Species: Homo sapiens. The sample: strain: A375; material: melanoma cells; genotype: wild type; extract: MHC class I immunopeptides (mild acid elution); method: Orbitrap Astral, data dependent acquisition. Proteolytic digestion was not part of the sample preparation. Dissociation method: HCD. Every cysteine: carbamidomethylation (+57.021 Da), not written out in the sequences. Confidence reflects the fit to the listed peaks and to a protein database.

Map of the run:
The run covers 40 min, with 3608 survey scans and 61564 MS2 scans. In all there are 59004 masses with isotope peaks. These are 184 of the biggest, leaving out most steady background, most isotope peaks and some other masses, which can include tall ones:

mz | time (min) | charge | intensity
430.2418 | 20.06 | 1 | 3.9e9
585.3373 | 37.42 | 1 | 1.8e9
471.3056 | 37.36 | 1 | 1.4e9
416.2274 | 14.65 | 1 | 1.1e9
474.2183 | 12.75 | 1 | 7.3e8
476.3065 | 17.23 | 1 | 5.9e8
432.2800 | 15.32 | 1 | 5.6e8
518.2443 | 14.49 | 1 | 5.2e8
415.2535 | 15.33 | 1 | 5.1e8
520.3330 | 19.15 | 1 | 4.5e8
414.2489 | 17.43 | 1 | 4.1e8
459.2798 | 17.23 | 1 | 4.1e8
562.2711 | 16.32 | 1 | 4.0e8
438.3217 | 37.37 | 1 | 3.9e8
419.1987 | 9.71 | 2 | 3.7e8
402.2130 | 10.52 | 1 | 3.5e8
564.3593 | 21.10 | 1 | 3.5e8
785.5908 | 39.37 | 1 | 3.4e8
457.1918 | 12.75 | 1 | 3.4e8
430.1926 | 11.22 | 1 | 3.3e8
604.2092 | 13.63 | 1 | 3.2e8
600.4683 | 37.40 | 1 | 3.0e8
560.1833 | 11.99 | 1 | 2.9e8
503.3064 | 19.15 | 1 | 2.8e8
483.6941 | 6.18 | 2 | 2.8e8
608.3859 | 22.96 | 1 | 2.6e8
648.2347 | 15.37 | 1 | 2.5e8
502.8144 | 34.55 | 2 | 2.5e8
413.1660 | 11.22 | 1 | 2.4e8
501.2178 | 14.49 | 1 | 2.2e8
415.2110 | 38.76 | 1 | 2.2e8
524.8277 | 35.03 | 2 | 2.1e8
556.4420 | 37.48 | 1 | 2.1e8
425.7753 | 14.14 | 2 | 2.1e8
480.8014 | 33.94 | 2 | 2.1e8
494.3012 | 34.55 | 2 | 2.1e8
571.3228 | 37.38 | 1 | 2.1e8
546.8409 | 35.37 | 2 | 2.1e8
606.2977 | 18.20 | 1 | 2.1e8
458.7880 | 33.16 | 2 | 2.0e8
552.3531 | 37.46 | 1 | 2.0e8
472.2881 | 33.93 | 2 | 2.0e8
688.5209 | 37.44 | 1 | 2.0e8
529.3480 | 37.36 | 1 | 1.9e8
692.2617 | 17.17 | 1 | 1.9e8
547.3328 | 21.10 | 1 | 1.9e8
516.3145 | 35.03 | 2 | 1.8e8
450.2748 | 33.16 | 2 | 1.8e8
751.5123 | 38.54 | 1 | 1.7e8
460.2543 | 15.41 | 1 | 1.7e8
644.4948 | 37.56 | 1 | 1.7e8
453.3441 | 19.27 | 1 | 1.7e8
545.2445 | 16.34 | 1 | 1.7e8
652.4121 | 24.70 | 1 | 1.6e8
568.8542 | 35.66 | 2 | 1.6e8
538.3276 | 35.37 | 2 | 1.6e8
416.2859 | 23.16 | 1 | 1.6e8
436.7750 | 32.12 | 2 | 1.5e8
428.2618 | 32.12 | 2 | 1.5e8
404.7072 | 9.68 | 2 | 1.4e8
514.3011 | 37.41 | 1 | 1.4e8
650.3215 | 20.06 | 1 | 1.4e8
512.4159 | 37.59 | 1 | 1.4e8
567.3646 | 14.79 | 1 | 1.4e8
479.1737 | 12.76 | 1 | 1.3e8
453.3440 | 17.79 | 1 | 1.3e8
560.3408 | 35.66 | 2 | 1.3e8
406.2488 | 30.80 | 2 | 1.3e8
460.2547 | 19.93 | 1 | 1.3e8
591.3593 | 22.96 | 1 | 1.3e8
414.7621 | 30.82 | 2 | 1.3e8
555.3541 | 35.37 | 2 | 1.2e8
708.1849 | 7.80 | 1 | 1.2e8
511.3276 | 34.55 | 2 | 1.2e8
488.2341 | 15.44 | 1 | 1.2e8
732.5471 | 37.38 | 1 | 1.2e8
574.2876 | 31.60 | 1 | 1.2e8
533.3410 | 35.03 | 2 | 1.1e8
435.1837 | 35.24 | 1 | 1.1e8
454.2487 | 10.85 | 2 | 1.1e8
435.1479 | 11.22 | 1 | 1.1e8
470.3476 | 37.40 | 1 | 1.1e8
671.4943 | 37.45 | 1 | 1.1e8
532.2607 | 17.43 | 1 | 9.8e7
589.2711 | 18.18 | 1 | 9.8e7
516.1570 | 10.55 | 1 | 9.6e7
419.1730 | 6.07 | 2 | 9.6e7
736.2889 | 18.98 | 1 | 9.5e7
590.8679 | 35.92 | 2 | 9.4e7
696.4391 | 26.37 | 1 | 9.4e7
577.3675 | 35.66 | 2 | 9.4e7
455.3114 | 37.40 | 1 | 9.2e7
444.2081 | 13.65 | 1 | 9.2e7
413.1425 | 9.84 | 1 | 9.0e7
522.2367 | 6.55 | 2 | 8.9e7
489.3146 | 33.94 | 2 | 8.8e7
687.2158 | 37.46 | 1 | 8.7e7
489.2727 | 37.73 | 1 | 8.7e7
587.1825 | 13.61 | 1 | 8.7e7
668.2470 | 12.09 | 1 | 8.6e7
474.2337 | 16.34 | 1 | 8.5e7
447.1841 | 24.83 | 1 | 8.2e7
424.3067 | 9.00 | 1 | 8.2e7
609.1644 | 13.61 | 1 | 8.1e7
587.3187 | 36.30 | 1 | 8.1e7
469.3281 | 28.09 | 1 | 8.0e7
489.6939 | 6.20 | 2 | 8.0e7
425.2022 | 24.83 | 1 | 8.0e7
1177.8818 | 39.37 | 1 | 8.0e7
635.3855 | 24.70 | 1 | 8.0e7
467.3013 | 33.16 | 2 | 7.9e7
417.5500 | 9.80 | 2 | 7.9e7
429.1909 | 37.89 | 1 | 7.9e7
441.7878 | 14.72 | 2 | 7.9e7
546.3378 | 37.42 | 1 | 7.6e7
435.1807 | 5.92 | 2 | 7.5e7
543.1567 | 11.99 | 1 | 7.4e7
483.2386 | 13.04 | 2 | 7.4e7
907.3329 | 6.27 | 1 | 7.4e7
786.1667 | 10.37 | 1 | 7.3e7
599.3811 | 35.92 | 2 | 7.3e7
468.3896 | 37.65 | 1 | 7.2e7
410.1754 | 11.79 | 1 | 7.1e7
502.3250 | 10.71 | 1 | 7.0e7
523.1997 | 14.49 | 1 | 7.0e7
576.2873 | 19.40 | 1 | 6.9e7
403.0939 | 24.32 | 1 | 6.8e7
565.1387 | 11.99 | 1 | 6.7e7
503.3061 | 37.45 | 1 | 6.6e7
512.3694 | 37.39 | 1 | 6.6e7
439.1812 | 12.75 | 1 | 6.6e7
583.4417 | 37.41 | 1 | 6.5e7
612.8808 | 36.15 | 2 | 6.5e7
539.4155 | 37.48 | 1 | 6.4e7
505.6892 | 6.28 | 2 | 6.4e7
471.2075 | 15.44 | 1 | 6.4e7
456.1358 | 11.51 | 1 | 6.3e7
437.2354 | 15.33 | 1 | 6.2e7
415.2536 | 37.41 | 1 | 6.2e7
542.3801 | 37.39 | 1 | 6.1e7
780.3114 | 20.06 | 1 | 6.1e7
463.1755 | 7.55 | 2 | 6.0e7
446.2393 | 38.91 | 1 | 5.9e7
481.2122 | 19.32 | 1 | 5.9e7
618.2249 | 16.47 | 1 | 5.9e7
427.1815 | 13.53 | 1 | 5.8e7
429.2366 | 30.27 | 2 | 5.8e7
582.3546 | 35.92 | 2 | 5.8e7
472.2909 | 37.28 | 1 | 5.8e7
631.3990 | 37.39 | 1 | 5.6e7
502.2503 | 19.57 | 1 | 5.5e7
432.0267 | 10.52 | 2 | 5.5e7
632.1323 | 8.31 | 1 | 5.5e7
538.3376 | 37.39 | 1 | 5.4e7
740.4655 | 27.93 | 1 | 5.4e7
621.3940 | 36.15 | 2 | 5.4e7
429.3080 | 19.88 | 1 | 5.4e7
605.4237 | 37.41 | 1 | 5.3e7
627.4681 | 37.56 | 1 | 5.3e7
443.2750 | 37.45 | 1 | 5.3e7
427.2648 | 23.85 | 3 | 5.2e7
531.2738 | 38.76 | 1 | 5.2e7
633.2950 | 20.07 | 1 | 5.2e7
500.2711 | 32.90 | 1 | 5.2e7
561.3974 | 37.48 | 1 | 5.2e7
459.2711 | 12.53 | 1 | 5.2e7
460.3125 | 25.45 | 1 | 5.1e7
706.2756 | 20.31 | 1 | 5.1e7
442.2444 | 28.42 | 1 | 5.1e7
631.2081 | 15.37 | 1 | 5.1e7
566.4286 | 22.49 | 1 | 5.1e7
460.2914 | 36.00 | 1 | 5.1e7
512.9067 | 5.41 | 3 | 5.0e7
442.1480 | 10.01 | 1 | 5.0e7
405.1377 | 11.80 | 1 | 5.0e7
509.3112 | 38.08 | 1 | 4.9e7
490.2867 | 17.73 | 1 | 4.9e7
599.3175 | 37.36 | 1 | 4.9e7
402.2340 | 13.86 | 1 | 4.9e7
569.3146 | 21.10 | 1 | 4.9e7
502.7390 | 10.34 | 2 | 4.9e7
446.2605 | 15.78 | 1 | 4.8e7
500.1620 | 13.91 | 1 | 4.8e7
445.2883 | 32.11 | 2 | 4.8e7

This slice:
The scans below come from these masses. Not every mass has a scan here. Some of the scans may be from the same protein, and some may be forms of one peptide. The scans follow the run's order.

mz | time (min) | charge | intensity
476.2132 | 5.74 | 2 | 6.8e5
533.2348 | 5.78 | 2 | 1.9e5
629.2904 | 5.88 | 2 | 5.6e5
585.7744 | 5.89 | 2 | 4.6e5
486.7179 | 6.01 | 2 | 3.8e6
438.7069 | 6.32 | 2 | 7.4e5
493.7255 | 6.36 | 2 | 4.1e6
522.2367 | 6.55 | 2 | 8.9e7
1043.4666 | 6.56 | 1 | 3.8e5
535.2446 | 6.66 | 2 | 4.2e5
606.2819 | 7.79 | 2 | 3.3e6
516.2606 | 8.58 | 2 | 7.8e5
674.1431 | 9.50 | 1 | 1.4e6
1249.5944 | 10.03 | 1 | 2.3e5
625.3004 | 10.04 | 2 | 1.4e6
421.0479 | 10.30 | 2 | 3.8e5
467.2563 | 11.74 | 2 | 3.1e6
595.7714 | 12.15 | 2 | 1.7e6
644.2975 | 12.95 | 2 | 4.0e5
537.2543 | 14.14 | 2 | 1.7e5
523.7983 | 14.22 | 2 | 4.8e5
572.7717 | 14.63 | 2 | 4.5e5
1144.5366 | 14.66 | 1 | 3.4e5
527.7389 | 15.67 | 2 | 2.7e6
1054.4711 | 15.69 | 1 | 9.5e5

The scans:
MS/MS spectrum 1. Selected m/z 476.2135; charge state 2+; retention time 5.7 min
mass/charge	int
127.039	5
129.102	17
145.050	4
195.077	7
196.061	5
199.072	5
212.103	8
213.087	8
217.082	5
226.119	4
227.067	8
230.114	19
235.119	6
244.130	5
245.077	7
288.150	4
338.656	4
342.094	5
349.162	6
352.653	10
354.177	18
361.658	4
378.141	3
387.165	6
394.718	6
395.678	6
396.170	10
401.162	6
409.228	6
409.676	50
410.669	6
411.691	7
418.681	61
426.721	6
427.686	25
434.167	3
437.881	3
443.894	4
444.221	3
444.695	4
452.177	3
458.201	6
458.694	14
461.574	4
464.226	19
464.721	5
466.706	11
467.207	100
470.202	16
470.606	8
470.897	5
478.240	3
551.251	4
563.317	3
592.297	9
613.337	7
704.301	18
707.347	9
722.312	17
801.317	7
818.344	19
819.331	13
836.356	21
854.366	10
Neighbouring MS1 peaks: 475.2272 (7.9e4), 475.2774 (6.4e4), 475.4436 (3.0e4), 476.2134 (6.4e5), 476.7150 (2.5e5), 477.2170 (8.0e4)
Hits:
* EDDKPHNP, secure, 99%
Source protein: Glutaminase kidney isoform, mitochondrial (GLS, O94925)
Ions assigned: 230.114 is y2+, 464.226 is y4+, 707.347 is y6+, 354.177 is y6++, 411.691 is y7++, 245.077 is b2+, 722.312 is b6+, 361.658 is b6++, 836.356 is b7+, 418.681 is b7++, 212.103 is y2-H2O+, 213.087 is y2-NH3+, 349.162 is y3-H2O+, 288.150 is y5-NH3++, 227.067 is b2-H2O+, 342.094 is b3-H2O+, 704.301 is b6-H2O+, 352.653 is b6-H2O++, 818.344 is b7-H2O+, 819.331 is b7-NH3+, 409.676 is b7-H2O++, 217.082 is a2+, 467.207 is precursor-H2O++, 235.119 is internal PH, 244.130 is internal DK, 478.240 is internal DKPH

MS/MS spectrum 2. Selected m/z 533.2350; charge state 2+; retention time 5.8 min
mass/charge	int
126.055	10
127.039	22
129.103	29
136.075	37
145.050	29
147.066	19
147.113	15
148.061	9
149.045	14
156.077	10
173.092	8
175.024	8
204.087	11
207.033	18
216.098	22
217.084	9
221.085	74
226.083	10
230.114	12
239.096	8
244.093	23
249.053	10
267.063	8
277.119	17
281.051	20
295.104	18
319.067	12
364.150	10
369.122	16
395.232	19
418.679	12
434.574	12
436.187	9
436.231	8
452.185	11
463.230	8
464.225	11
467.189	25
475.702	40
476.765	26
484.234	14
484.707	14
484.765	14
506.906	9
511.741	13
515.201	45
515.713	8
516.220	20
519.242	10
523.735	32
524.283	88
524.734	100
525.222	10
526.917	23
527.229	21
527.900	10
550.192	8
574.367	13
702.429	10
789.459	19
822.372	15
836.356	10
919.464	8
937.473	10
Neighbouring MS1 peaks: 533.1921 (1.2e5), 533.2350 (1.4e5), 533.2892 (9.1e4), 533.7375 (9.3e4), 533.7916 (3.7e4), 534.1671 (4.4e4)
Compared with scan 1, the neutral mass is about 114.04 Da heavier. Shared peaks include that scan's y2+ and y4+. Shifted by that mass, divided by the ion's charge: that scan's b6+ to 836.356 (b7+ here), b6++ to 418.679 (b7++ here), b7++ to 475.702 (b8++ here).
Hits:
* NEDDKPHNP, probable, 90%
Source protein: Glutaminase kidney isoform, mitochondrial (GLS, O94925)
Ions assigned: 230.114 is y2+, 464.225 is y4+, 822.372 is y7+, 244.093 is b2+, 836.356 is b7+, 418.679 is b7++, 475.702 is b8++, 226.083 is b2-H2O+, 467.189 is b8-NH3++, 216.098 is a2+

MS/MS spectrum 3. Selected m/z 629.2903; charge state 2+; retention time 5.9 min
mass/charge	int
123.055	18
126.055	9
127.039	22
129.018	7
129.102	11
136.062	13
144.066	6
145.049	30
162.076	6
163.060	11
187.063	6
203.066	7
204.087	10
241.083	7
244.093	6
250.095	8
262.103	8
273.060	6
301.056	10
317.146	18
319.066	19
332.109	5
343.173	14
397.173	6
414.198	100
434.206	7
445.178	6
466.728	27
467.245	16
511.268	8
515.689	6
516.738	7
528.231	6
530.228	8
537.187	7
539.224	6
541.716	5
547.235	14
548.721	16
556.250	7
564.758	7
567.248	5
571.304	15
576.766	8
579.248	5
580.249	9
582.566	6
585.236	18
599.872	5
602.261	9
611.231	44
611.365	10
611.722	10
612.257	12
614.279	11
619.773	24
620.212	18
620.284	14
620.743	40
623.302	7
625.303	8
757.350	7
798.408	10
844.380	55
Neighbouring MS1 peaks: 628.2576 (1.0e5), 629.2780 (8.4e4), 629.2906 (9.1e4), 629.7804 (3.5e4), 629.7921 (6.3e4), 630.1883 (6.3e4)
Hits:
* SDEQKQQPPNS, probable, 95%
Source protein: Ubiquinone biosynthesis protein COQ9, mitochondrial (COQ9, O75208)
Ions assigned: 317.146 is y3+, 414.198 is y4+, 798.408 is y7+, 203.066 is b2+, 332.109 is b3+, 844.380 is b7+, 576.766 is b10++, 397.173 is y4-NH3+, 620.284 is precursor-H2O++

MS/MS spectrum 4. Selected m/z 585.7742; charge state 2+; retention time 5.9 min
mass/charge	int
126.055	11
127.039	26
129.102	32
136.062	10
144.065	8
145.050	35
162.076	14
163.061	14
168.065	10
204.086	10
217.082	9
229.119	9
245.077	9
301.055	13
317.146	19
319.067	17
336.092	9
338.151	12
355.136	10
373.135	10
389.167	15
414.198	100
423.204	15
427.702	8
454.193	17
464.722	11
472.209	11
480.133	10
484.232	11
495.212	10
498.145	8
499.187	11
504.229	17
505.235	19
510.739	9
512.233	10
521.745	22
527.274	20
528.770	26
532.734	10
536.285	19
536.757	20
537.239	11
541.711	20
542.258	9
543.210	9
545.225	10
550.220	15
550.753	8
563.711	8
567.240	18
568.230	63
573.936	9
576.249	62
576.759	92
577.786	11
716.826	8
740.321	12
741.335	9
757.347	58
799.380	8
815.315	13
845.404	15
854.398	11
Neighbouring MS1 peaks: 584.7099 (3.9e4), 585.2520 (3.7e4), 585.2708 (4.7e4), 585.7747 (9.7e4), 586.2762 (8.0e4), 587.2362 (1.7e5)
Against scan 3, this peptide measures about 87.03 Da lighter. Recurring here: scan 3's y3+ and y4+. Shifted by that mass: that scan's b3+ to 245.077 (b2+ here), b7+ to 757.347 (b6+ here).
Hits:
* DEQKQQPPNS, secure, 99%
Source protein: Ubiquinone biosynthesis protein COQ9, mitochondrial (COQ9, O75208)
Ions assigned: 317.146 is y3+, 414.198 is y4+, 542.258 is y5+, 245.077 is b2+, 373.135 is b3+, 757.347 is b6+, 854.398 is b7+, 427.702 is b7++, 740.321 is b6-NH3+, 217.082 is a2+

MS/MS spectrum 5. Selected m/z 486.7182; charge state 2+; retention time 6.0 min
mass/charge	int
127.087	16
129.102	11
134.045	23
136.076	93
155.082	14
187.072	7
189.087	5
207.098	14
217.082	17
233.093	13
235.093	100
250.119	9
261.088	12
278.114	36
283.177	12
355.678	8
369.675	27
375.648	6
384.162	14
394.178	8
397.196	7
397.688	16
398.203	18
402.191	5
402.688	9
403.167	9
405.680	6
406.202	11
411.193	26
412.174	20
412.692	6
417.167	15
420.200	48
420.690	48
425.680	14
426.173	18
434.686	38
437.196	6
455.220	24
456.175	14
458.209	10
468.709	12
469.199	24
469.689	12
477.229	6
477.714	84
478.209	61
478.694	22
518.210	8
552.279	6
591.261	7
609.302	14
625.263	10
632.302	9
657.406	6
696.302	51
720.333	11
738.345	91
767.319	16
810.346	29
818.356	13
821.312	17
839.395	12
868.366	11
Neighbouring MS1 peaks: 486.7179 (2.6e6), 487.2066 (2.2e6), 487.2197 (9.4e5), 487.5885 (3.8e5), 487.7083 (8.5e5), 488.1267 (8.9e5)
Hits:
* GPKDGPGETD, secure, 99%
Source protein: Glutaminase kidney isoform, mitochondrial (GLS, O94925)
Ions assigned: 134.045 is y1+, 235.093 is y2+, 518.210 is y5+, 818.356 is y8+, 458.209 is y9++, 155.082 is b2+, 283.177 is b3+, 398.203 is b4+, 552.279 is b6+, 609.302 is b7+, 738.345 is b8+, 369.675 is b8++, 839.395 is b9+, 420.200 is b9++, 217.082 is y2-H2O+, 720.333 is b8-H2O+, 411.193 is b9-H2O++, 127.087 is a2+, 477.714 is precursor-H2O++, 478.209 is precursor-NH3++, 187.072 is internal GE
Probably mixed in: YNARM[+15.9949]DTS (2+, m/z 487.21): 207.098 is y2+, 278.114 is b2+, 625.263 is y5+, 696.302 is y6+, 767.319 is b6+, 810.346 is y7+, 868.366 is b7+

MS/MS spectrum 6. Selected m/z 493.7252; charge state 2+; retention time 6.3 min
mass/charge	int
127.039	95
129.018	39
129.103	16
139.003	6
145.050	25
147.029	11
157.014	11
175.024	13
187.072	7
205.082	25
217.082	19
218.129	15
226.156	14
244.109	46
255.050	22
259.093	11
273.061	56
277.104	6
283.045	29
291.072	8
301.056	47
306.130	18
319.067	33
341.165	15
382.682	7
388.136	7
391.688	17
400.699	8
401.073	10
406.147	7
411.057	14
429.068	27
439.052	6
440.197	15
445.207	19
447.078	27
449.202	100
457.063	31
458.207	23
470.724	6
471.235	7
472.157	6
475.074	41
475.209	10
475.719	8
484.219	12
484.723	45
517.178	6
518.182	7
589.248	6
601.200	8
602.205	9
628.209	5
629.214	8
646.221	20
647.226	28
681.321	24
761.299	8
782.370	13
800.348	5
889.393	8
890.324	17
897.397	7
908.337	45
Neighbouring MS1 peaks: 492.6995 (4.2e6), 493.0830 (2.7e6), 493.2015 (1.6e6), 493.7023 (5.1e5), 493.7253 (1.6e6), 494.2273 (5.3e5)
Hits:
* PKDGPGETDA, secure, 99%
Source protein: Glutaminase kidney isoform, mitochondrial (GLS, O94925)
Ions assigned: 205.082 is y2+, 306.130 is y3+, 589.248 is y6+, 761.299 is y8+, 889.393 is y9+, 226.156 is b2+, 681.321 is b7+, 341.165 is b7++, 782.370 is b8+, 391.688 is b8++, 897.397 is b9+, 449.202 is b9++, 187.072 is y2-H2O+, 382.682 is b8-H2O++, 440.197 is b9-H2O++, 484.723 is precursor-H2O++

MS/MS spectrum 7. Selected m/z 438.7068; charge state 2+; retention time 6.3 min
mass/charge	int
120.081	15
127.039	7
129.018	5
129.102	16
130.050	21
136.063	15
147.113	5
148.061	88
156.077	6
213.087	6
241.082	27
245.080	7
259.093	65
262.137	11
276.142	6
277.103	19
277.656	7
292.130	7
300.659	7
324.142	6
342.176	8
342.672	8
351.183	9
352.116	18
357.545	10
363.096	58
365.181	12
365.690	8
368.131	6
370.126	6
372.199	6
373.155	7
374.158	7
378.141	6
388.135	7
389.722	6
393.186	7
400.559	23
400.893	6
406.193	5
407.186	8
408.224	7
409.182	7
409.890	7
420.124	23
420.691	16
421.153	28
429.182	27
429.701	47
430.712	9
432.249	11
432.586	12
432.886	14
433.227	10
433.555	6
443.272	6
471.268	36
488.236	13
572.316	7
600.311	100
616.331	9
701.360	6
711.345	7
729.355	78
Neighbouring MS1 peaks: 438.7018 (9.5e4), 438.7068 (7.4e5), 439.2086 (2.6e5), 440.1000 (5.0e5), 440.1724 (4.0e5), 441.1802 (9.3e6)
Hits:
* GARSVEEE, secure, 98%
Source protein: Voltage-gated monoatomic cation channel TMEM109 (TMEM109, Q9BVC6)
Ions assigned: 148.061 is y1+, 277.103 is y2+, 372.199 is b4+, 471.268 is b5+, 600.311 is b6+, 300.659 is b6++, 729.355 is b7+, 365.181 is b7++, 130.050 is y1-H2O+, 259.093 is y2-H2O+, 388.135 is y3-H2O+, 711.345 is b7-H2O+, 443.272 is a5+, 572.316 is a6+, 701.360 is a7+, 429.701 is precursor-H2O++

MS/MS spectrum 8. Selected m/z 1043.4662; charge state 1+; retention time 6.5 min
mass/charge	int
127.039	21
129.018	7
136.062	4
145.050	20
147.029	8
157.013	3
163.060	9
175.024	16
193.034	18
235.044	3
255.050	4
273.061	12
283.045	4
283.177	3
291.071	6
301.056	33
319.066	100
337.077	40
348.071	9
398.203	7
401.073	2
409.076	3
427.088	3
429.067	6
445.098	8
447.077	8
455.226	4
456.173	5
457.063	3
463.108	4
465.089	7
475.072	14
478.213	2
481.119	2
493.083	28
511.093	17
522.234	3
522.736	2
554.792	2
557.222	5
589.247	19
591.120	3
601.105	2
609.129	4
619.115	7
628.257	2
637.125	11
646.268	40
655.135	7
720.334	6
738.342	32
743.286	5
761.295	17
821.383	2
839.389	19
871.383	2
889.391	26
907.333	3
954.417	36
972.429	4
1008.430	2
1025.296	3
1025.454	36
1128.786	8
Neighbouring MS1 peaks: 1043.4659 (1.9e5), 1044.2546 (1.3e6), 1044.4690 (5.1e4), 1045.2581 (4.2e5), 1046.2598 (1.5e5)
Against scan 6, this peptide measures about 57.02 Da heavier. Shared peaks include scan 6's y6+, y8+ and y9+. Moved by the same mass: scan 6's b2+ to 283.177 (b3+ here), b7+ to 738.342 (b8+ here), b8+ to 839.389 (b9+ here), b9+ to 954.417 (b10+ here).
Hits:
* GPKDGPGETDA, secure, 99%
Source protein: Glutaminase kidney isoform, mitochondrial (GLS, O94925)
Ions assigned: 589.247 is y6+, 646.268 is y7+, 761.295 is y8+, 889.391 is y9+, 283.177 is b3+, 398.203 is b4+, 455.226 is b5+, 738.342 is b8+, 839.389 is b9+, 954.417 is b10+, 628.257 is y7-H2O+, 743.286 is y8-H2O+, 871.383 is y9-H2O+, 720.334 is b8-H2O+, 821.383 is b9-H2O+, 1025.454 is precursor-H2O+

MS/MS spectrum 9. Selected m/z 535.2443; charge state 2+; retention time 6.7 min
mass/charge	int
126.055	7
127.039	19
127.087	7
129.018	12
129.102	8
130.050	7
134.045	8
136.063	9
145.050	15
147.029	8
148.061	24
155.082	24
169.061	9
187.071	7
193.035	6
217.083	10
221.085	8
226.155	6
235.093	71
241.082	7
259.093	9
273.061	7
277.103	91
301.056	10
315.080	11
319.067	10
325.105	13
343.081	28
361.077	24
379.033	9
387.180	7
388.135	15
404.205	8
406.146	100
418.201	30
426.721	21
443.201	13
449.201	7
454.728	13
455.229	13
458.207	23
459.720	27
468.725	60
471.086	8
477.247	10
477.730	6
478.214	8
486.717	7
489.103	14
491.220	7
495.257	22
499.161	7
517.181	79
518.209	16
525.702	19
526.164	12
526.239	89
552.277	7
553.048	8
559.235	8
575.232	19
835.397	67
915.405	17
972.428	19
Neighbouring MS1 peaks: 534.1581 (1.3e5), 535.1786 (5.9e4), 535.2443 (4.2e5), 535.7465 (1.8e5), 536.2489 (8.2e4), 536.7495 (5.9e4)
Compared with scan 5, this peptide measures about 97.05 Da heavier. Recurring here: scan 5's y1+, y2+, y5+ and y9++. Moved by the same mass, divided by the ion's charge: scan 5's b4+ to 495.257 (b5+ here), b8+ to 835.397 (b9+ here), b8++ to 418.201 (b9++ here), b9++ to 468.725 (b10++ here), y8+ to 915.405 (y9+ here).
Hits:
* PGPKDGPGETD, secure, 99%
Source protein: Glutaminase kidney isoform, mitochondrial (GLS, O94925)
Ions assigned: 134.045 is y1+, 235.093 is y2+, 518.209 is y5+, 575.232 is y6+, 915.405 is y9+, 458.207 is y9++, 972.428 is y10+, 486.717 is y10++, 155.082 is b2+, 495.257 is b5+, 552.277 is b6+, 835.397 is b9+, 418.201 is b9++, 468.725 is b10++, 217.083 is y2-H2O+, 449.201 is y9-H2O++, 477.247 is b5-H2O+, 459.720 is b10-H2O++, 127.087 is a2+, 526.239 is precursor-H2O++, 169.061 is internal GE-H2O, 187.071 is internal GE, 226.155 is internal PK

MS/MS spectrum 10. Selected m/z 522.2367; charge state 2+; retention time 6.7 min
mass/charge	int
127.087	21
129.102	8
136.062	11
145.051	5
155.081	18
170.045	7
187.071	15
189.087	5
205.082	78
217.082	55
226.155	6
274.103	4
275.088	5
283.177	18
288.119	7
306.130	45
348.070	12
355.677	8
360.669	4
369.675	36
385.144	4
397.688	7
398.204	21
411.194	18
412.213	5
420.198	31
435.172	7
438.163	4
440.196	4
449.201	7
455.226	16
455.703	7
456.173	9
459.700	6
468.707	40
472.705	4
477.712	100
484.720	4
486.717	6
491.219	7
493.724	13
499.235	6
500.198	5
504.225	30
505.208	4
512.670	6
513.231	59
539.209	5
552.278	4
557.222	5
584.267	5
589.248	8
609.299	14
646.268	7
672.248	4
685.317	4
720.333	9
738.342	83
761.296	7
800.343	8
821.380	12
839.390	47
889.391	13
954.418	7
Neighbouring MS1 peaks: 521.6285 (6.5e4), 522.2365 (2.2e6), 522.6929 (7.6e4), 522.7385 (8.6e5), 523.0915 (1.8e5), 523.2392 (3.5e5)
Same neutral mass as scan 8, in a different charge state and at about the same time. The peaks in common include that scan's b5+, b8+, b9+, b10+, y6+, y7+, y8+ and y9+.
Hits:
* GPKDGPGETDA, secure, 99%
Source protein: Glutaminase kidney isoform, mitochondrial (GLS, O94925)
Ions assigned: 205.082 is y2+, 306.130 is y3+, 435.172 is y4+, 589.248 is y6+, 646.268 is y7+, 761.296 is y8+, 889.391 is y9+, 493.724 is y10++, 155.081 is b2+, 283.177 is b3+, 398.204 is b4+, 455.226 is b5+, 552.278 is b6+, 609.299 is b7+, 738.342 is b8+, 369.675 is b8++, 839.390 is b9+, 420.198 is b9++, 954.418 is b10+, 477.712 is b10++, 187.071 is y2-H2O+, 288.119 is y3-H2O+, 484.720 is y10-H2O++, 720.333 is b8-H2O+, 360.669 is b8-H2O++, 821.380 is b9-H2O+, 411.194 is b9-H2O++, 468.707 is b10-H2O++, 127.087 is a2+, 513.231 is precursor-H2O++, 189.087 is internal TD-CO, 217.082 is internal TD, 226.155 is internal PK, 500.198 is internal PGETD

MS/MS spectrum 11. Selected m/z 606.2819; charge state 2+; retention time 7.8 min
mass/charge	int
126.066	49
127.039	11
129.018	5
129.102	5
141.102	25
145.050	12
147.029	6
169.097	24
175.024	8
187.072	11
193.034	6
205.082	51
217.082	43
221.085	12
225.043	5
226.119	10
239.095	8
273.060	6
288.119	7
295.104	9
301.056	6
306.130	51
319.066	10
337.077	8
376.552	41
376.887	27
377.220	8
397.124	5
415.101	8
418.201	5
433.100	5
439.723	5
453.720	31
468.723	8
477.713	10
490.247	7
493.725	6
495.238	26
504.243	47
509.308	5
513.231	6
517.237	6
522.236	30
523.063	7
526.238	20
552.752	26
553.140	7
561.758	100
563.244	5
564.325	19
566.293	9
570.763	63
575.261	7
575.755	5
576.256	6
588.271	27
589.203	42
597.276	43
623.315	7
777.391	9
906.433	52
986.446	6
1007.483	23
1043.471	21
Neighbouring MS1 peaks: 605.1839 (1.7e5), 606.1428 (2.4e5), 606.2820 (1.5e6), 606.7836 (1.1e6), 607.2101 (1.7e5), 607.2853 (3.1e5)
Compared with scan 8, the neutral mass is about 168.09 Da heavier. Shifted by that mass: scan 8's b4+ to 566.293 (b6+ here), b5+ to 623.315 (b7+ here), b8+ to 906.433 (b10+ here), b9+ to 1007.483 (b11+ here).
Hits:
* APGPKDGPGETDA, secure, 99%
Source protein: Glutaminase kidney isoform, mitochondrial (GLS, O94925)
Ions assigned: 205.082 is y2+, 306.130 is y3+, 986.446 is y10+, 493.725 is y10++, 1043.471 is y11+, 522.236 is y11++, 570.763 is y12++, 169.097 is b2+, 226.119 is b3+, 566.293 is b6+, 623.315 is b7+, 777.391 is b9+, 906.433 is b10+, 453.720 is b10++, 1007.483 is b11+, 504.243 is b11++, 561.758 is b12++, 187.072 is y2-H2O+, 288.119 is y3-H2O+, 513.231 is y11-H2O++, 495.238 is b11-H2O++, 552.752 is b12-H2O++, 141.102 is a2+, 597.276 is precursor-H2O++, 217.082 is internal TD

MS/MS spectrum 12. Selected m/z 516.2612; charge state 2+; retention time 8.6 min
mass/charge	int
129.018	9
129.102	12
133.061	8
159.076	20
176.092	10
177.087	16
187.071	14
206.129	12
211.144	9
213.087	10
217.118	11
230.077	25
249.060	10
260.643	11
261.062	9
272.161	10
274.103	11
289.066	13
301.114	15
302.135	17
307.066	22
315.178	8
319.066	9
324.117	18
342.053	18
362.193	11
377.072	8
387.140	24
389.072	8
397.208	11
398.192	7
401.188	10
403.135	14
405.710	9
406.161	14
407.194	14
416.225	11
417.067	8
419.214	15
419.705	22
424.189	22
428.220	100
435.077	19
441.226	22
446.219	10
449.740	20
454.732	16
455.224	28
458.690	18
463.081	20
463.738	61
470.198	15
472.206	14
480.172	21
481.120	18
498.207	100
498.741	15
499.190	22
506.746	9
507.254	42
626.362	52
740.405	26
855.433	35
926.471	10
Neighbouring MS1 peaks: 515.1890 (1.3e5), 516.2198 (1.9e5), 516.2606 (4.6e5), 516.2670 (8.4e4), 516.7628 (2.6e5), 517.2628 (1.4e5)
Hits:
* GTRTPINDAS, secure, 99%
Source protein: Solute carrier family 35 member F6 (SLC35F6, Q8N357)
Ions assigned: 177.087 is y2+, 406.161 is y4+, 159.076 is b2+, 315.178 is b3+, 416.225 is b4+, 626.362 is b6+, 740.405 is b7+, 855.433 is b8+, 428.220 is b8++, 926.471 is b9+, 463.738 is b9++, 274.103 is y3-H2O+, 362.193 is b7-NH3++, 419.214 is b8-H2O++, 419.705 is b8-NH3++, 454.732 is b9-H2O++, 455.224 is b9-NH3++, 507.254 is precursor-H2O++, 187.071 is internal DA, 211.144 is internal PI, 230.077 is internal ND, 301.114 is internal NDA

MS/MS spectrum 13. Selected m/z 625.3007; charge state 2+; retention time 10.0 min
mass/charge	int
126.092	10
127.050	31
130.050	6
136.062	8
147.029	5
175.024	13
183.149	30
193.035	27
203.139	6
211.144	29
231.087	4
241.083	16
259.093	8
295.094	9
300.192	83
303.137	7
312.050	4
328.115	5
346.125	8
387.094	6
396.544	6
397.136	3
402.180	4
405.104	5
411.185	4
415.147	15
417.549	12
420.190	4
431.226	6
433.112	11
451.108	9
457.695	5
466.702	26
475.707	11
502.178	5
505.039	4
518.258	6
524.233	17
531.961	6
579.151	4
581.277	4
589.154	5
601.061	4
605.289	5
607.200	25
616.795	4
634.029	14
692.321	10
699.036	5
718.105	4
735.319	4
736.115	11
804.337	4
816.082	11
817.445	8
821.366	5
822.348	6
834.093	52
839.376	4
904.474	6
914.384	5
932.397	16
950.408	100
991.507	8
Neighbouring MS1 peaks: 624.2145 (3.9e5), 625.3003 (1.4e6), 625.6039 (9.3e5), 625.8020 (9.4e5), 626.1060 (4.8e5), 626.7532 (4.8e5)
Hits:
* [+42.0106]-SESSSKSSQPLA, secure, 99%
Source protein: High mobility group protein HMG-I/HMG-Y (HMGA1, P17096)
Ions assigned: 203.139 is y2+, 300.192 is y3+, 817.445 is y8+, 904.474 is y9+, 991.507 is y10+, 130.050 is b1+, 259.093 is b2+, 346.125 is b3+, 735.319 is b7+, 822.348 is b8+, 950.408 is b9+, 475.707 is b9++, 524.233 is b10++, 241.083 is b2-H2O+, 328.115 is b3-H2O+, 415.147 is b4-H2O+, 502.178 is b5-H2O+, 804.337 is b8-H2O+, 932.397 is b9-H2O+, 466.702 is b9-H2O++, 183.149 is internal PL-CO, 211.144 is internal PL, 431.226 is internal KSSQ

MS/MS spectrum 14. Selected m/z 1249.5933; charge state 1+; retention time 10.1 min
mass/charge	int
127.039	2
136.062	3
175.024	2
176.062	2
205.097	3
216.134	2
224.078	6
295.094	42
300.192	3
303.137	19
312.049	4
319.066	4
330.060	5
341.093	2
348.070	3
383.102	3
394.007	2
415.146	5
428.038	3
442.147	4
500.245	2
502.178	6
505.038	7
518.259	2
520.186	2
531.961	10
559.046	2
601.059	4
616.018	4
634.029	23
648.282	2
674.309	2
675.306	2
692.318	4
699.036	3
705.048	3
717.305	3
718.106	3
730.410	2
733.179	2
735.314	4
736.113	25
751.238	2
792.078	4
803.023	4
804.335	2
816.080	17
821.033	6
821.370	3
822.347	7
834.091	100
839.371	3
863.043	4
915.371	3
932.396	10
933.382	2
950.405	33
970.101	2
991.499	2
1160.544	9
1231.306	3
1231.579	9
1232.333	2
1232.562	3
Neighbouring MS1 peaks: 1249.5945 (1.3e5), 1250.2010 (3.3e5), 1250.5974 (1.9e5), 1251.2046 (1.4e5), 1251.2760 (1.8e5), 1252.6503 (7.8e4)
Same neutral mass as scan 13, at another charge and at about the same time. Recurring here: scan 13's b7+, b8+, b9+, y3+ and y10+.
Hits:
* [+42.0106]-SESSSKSSQPLA, secure, 99%
Source protein: High mobility group protein HMG-I/HMG-Y (HMGA1, P17096)
Ions assigned: 300.192 is y3+, 730.410 is y7+, 991.499 is y10+, 520.186 is b5+, 648.282 is b6+, 735.314 is b7+, 822.347 is b8+, 950.405 is b9+, 1160.544 is b11+, 717.305 is b7-H2O+, 804.335 is b8-H2O+, 932.396 is b9-H2O+, 933.382 is b9-NH3+, 1231.579 is precursor-H2O+, 1232.562 is precursor-NH3+

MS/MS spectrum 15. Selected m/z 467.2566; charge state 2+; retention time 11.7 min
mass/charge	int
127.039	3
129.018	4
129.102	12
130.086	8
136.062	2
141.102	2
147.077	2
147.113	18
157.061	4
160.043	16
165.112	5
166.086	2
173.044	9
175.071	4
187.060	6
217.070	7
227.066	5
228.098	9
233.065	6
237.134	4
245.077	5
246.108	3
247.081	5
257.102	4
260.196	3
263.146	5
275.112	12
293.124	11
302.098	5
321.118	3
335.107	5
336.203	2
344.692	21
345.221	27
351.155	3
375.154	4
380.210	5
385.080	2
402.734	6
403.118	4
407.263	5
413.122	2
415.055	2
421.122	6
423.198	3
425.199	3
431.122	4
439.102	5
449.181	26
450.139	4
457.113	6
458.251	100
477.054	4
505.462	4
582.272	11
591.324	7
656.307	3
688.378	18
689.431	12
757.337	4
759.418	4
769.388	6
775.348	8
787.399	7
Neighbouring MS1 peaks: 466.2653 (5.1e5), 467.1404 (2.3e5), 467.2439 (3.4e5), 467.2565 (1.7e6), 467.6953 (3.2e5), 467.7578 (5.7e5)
Hits:
* EDGPKFLK, secure, 99%
Source protein: Elongation factor 1-alpha 1 (EEF1A1, P68104) (or a close relative)
Ions assigned: 147.113 is y1+, 260.196 is y2+, 407.263 is y3+, 689.431 is y6+, 345.221 is y6++, 402.734 is y7++, 245.077 is b2+, 302.098 is b3+, 787.399 is b7+, 129.102 is y1-H2O+, 130.086 is y1-NH3+, 227.066 is b2-H2O+, 656.307 is b6-H2O+, 769.388 is b7-H2O+, 458.251 is precursor-H2O++

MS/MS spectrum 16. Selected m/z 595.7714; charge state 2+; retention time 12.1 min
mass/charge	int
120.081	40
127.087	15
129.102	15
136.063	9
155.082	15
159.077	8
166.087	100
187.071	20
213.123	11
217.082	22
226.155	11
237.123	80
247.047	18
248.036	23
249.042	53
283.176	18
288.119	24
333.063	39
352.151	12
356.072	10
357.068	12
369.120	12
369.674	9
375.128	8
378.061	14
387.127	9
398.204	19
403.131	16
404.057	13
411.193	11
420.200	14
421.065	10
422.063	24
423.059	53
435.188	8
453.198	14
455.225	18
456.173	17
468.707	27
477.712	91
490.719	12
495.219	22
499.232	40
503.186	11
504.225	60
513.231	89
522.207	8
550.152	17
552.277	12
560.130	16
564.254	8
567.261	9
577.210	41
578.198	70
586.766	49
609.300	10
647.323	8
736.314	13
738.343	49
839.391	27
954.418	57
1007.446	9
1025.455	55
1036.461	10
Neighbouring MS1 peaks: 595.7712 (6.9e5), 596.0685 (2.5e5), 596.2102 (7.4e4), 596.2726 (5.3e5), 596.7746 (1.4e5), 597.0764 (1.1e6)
Compared with scan 8, this peptide measures about 147.07 Da heavier. Shared peaks include scan 8's b3+, b4+, b5+, b8+, b9+ and b10+. Shifted by that mass: scan 8's y6+ to 736.314 (y7+ here), y9+ to 1036.461 (y10+ here).
Hits:
* GPKDGPGETDAF, secure, 99%
Source protein: Glutaminase kidney isoform, mitochondrial (GLS, O94925)
Ions assigned: 166.087 is y1+, 237.123 is y2+, 352.151 is y3+, 453.198 is y4+, 736.314 is y7+, 1036.461 is y10+, 567.261 is y11++, 155.082 is b2+, 283.176 is b3+, 398.204 is b4+, 455.225 is b5+, 552.277 is b6+, 609.300 is b7+, 738.343 is b8+, 369.674 is b8++, 839.391 is b9+, 420.200 is b9++, 954.418 is b10+, 477.712 is b10++, 1025.455 is b11+, 513.231 is b11++, 435.188 is y4-H2O+, 411.193 is b9-H2O++, 468.707 is b10-H2O++, 1007.446 is b11-H2O+, 504.225 is b11-H2O++, 127.087 is a2+, 586.766 is precursor-H2O++, 159.077 is internal GE-CO, 187.071 is internal GE, 217.082 is internal TD, 226.155 is internal PK, 288.119 is internal GET, 120.081 is imm(F)

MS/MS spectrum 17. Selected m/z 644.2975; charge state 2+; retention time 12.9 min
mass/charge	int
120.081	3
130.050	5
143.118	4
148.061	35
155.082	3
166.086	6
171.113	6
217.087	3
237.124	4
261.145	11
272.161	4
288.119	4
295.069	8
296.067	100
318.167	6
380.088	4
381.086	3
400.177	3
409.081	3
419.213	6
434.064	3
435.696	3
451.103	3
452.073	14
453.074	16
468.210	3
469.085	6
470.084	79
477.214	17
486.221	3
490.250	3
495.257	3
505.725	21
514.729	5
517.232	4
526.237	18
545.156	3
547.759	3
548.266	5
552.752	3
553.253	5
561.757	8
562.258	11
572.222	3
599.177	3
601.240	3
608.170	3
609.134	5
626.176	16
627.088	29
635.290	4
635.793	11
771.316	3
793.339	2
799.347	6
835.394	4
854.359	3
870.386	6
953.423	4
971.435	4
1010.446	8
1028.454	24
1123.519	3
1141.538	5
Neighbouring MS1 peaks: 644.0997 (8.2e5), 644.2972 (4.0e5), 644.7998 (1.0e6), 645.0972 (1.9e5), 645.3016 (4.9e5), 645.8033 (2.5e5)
Against scan 16, the neutral mass is about 97.05 Da heavier. The peaks in common include that scan's y1+ and y2+. Moved by the same mass, divided by the ion's charge: scan 16's b4+ to 495.257 (b5+ here), b8+ to 835.394 (b9+ here), b10++ to 526.237 (b11++ here), b11++ to 561.757 (b12++ here).
Hits:
* PGPKDGPGETDAF, favoured, 80%
Source protein: Glutaminase kidney isoform, mitochondrial (GLS, O94925), if the peptide is right
Ions assigned: 166.086 is y1+, 237.124 is y2+, 793.339 is y8+, 155.082 is b2+, 495.257 is b5+, 835.394 is b9+, 526.237 is b11++, 561.757 is b12++, 517.232 is b11-H2O++, 552.752 is b12-H2O++, 635.290 is precursor-H2O++, 120.081 is imm(F)

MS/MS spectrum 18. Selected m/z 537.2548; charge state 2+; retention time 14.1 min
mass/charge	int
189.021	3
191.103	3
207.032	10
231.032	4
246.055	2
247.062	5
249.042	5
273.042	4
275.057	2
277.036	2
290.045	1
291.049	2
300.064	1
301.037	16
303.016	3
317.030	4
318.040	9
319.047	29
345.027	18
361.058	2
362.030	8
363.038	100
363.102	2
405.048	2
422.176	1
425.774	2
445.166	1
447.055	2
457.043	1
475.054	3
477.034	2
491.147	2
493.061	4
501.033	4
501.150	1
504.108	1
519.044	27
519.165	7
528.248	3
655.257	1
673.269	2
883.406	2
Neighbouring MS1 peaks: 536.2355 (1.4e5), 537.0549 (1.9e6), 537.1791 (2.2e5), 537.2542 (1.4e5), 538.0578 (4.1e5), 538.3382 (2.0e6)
Hits:
* PESEETPLTA, uncertain, 60%
Source protein: Large ribosomal subunit protein mL41 (MRPL41, Q8IXM3), if the peptide is right
Ions assigned: 191.103 is y2+, 673.269 is b6+, 883.406 is b8+, 655.257 is b6-H2O+, 528.248 is precursor-H2O++

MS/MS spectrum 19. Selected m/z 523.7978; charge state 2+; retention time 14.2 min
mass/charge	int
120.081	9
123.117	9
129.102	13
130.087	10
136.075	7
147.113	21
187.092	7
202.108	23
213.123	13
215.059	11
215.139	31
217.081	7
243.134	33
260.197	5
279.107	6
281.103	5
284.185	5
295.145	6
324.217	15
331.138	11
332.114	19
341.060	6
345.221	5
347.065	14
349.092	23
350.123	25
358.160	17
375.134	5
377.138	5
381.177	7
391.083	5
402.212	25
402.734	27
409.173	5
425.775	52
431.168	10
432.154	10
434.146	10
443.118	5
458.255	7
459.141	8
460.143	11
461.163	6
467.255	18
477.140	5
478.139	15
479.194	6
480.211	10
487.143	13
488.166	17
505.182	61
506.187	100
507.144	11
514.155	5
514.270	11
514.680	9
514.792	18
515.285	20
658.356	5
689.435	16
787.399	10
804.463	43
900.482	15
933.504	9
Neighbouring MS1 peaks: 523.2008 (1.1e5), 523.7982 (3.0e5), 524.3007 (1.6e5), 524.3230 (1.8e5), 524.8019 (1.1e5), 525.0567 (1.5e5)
Against scan 15, the neutral mass is about 113.08 Da heavier. Recurring here: that scan's y1+, y2+, y6+, y6++ and y7++. Shifted by that mass: scan 15's b2+ to 358.160 (b3+ here), b7+ to 900.482 (b8+ here).
Hits:
* LEDGPKFLK, secure, 99%
Source protein: Elongation factor 1-alpha 1 (EEF1A1, P68104) (or a close relative)
Ions assigned: 147.113 is y1+, 260.197 is y2+, 689.435 is y6+, 345.221 is y6++, 804.463 is y7+, 402.734 is y7++, 933.504 is y8+, 467.255 is y8++, 243.134 is b2+, 358.160 is b3+, 787.399 is b7+, 900.482 is b8+, 129.102 is y1-H2O+, 130.087 is y1-NH3+, 458.255 is y8-H2O++, 215.139 is a2+, 514.792 is precursor-H2O++, 515.285 is precursor-NH3++, 120.081 is imm(F)

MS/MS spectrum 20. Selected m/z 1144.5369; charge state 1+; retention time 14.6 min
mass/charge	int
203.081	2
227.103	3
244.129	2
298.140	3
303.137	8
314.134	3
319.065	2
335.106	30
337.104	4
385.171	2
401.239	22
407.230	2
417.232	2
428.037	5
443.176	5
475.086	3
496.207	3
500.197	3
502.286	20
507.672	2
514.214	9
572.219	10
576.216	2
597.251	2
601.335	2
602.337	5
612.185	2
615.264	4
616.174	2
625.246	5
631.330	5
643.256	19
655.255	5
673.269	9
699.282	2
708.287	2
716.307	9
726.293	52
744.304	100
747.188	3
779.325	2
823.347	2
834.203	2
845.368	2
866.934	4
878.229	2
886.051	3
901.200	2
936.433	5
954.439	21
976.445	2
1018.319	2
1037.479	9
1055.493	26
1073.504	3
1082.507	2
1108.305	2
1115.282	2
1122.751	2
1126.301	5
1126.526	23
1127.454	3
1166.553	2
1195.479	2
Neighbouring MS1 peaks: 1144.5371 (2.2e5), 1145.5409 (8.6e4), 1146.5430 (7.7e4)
Hits:
* APESEETPLTA, secure, 99%
Source protein: Large ribosomal subunit protein mL41 (MRPL41, Q8IXM3)
Ions assigned: 401.239 is y4+, 502.286 is y5+, 631.330 is y6+, 976.445 is y9+, 1073.504 is y10+, 298.140 is b3+, 385.171 is b4+, 514.214 is b5+, 643.256 is b6+, 744.304 is b7+, 954.439 is b9+, 1055.493 is b10+, 496.207 is b5-H2O+, 625.246 is b6-H2O+, 726.293 is b7-H2O+, 823.347 is b8-H2O+, 936.433 is b9-H2O+, 1037.479 is b10-H2O+, 615.264 is a6+, 716.307 is a7+, 1126.526 is precursor-H2O+, 227.103 is internal PE, 314.134 is internal PES, 443.176 is internal PESE, 572.219 is internal PESEE, 673.269 is internal PESEET

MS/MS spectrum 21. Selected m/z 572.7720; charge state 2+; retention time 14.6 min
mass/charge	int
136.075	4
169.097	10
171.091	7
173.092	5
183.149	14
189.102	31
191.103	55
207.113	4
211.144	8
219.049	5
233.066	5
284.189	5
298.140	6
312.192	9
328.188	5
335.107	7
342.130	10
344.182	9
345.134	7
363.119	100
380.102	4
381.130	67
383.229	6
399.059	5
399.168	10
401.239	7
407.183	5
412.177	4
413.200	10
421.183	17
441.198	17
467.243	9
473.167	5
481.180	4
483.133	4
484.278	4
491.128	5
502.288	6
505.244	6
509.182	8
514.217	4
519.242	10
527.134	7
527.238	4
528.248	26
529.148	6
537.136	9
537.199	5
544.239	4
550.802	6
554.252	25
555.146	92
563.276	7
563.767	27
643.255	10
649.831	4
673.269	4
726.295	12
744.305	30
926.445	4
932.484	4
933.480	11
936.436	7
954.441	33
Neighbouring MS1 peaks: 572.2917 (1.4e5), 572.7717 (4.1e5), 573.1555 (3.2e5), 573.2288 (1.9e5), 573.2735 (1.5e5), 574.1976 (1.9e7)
Same neutral mass as scan 20, at another charge and at about the same time. Recurring here: scan 20's b3+, b5+, b6+, b7+, b9+, y4+ and y5+.
Hits:
* APESEETPLTA, secure, 99%
Source protein: Large ribosomal subunit protein mL41 (MRPL41, Q8IXM3)
Ions assigned: 191.103 is y2+, 401.239 is y4+, 502.288 is y5+, 169.097 is b2+, 298.140 is b3+, 514.217 is b5+, 643.255 is b6+, 744.305 is b7+, 954.441 is b9+, 173.092 is y2-H2O+, 383.229 is y4-H2O+, 484.278 is y5-H2O+, 726.295 is b7-H2O+, 936.436 is b9-H2O+, 926.445 is a9+, 563.767 is precursor-H2O++, 312.192 is internal TPL, 673.269 is internal PESEET

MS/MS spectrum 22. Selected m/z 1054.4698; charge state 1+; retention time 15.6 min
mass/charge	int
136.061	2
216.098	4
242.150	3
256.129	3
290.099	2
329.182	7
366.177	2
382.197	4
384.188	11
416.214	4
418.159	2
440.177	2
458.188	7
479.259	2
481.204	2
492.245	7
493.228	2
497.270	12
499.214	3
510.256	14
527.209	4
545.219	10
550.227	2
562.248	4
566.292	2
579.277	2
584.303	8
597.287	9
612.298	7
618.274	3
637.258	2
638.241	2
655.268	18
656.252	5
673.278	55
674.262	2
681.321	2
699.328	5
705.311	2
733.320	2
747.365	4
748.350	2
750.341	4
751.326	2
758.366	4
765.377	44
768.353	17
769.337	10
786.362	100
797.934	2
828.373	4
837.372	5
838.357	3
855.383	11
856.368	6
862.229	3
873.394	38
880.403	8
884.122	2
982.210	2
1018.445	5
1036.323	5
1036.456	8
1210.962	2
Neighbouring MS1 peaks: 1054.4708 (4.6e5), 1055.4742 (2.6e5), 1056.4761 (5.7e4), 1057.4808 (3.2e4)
Hits:
* SSDPASQLSY, secure, 99%
Source protein: Forkhead box protein M1 (FOXM1, Q08050)
Ions assigned: 382.197 is y3+, 510.256 is y4+, 597.287 is y5+, 765.377 is y7+, 880.403 is y8+, 290.099 is b3+, 458.188 is b5+, 545.219 is b6+, 673.278 is b7+, 786.362 is b8+, 873.394 is b9+, 492.245 is y4-H2O+, 579.277 is y5-H2O+, 747.365 is y7-H2O+, 748.350 is y7-NH3+, 440.177 is b5-H2O+, 527.209 is b6-H2O+, 655.268 is b7-H2O+, 656.252 is b7-NH3+, 768.353 is b8-H2O+, 769.337 is b8-NH3+, 855.383 is b9-H2O+, 856.368 is b9-NH3+, 758.366 is a8+, 1036.456 is precursor-H2O+, 216.098 is internal SQ, 242.150 is internal QL, 256.129 is internal PAS, 329.182 is internal SQL, 384.188 is internal PASQ, 416.214 is internal SQLS, 497.270 is internal PASQL, 584.303 is internal PASQLS

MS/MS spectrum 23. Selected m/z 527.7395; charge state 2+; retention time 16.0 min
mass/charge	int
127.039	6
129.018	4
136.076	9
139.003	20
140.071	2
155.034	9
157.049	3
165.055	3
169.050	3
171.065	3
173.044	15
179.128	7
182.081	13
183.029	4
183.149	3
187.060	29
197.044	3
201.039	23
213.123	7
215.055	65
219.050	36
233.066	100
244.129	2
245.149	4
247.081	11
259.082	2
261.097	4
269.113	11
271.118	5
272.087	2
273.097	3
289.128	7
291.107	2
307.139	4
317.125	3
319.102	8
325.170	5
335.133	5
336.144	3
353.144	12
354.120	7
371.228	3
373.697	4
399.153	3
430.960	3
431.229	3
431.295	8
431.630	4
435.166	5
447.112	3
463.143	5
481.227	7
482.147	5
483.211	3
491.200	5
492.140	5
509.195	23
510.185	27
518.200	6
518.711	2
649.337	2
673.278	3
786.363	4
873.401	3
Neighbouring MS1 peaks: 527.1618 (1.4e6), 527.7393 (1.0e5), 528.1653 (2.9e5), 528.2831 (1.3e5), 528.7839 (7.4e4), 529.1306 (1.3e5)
Same neutral mass as scan 22, at another charge and at about the same time. The peaks in common include scan 22's b7+, b8+ and b9+.
Hits:
* SSDPASQLSY, probable, 90%
Source protein: Forkhead box protein M1 (FOXM1, Q08050)
Ions assigned: 182.081 is y1+, 269.113 is y2+, 673.278 is b7+, 786.363 is b8+, 873.401 is b9+, 272.087 is b3-H2O+, 136.076 is imm(Y)

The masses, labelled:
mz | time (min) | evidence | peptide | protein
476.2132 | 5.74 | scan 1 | EDDKPHNP | GLS
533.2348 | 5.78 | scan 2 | NEDDKPHNP | GLS
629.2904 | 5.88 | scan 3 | SDEQKQQPPNS | COQ9
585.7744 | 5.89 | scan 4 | DEQKQQPPNS | COQ9
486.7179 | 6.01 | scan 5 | GPKDGPGETD | GLS
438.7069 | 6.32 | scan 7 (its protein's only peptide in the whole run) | GARSVEEE | TMEM109 (rests on one peptide)
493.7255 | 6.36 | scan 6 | PKDGPGETDA | GLS
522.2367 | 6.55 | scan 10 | GPKDGPGETDA | GLS
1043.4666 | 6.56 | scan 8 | GPKDGPGETDA | GLS
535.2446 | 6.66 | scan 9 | PGPKDGPGETD | GLS
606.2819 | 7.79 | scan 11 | APGPKDGPGETDA | GLS
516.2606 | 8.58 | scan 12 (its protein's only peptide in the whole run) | GTRTPINDAS | SLC35F6 (rests on one peptide)
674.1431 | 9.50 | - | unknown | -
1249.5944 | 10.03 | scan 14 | [+42.0106]-SESSSKSSQPLA | HMGA1
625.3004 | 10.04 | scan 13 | [+42.0106]-SESSSKSSQPLA | HMGA1
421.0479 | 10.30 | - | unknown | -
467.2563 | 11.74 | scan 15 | EDGPKFLK | EEF1A1 (or a close relative)
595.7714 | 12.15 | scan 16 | GPKDGPGETDAF | GLS
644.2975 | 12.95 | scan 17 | PGPKDGPGETDAF (uncertain) | GLS, if the peptide is right
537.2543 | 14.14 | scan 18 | PESEETPLTA (uncertain) | MRPL41, if the peptide is right
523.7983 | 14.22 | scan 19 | LEDGPKFLK | EEF1A1 (or a close relative)
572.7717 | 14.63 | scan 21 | APESEETPLTA | MRPL41
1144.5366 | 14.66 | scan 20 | APESEETPLTA | MRPL41
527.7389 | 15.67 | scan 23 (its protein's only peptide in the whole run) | SSDPASQLSY | FOXM1 (rests on one peptide)
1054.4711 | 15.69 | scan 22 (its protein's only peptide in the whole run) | SSDPASQLSY | FOXM1 (rests on one peptide)

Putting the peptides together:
- Scans 1, 2, 5, 6, 8, 9, 10, 11 and 16: 8 peptides of Glutaminase kidney isoform, mitochondrial (GLS, O94925). These scans cover residues 102-115 and 324-332 of its 669 residues. Scan 17 may belong here too.
- Scans 3 and 4: 2 peptides of Ubiquinone biosynthesis protein COQ9, mitochondrial (COQ9, O75208). These scans cover residues 47-57 of its 318 residues.
- Scans 15 and 19: 2 peptides of Elongation factor 1-alpha 1 (EEF1A1, P68104). These scans cover residues 387-395 of its 462 residues. Each could also come from a close relative.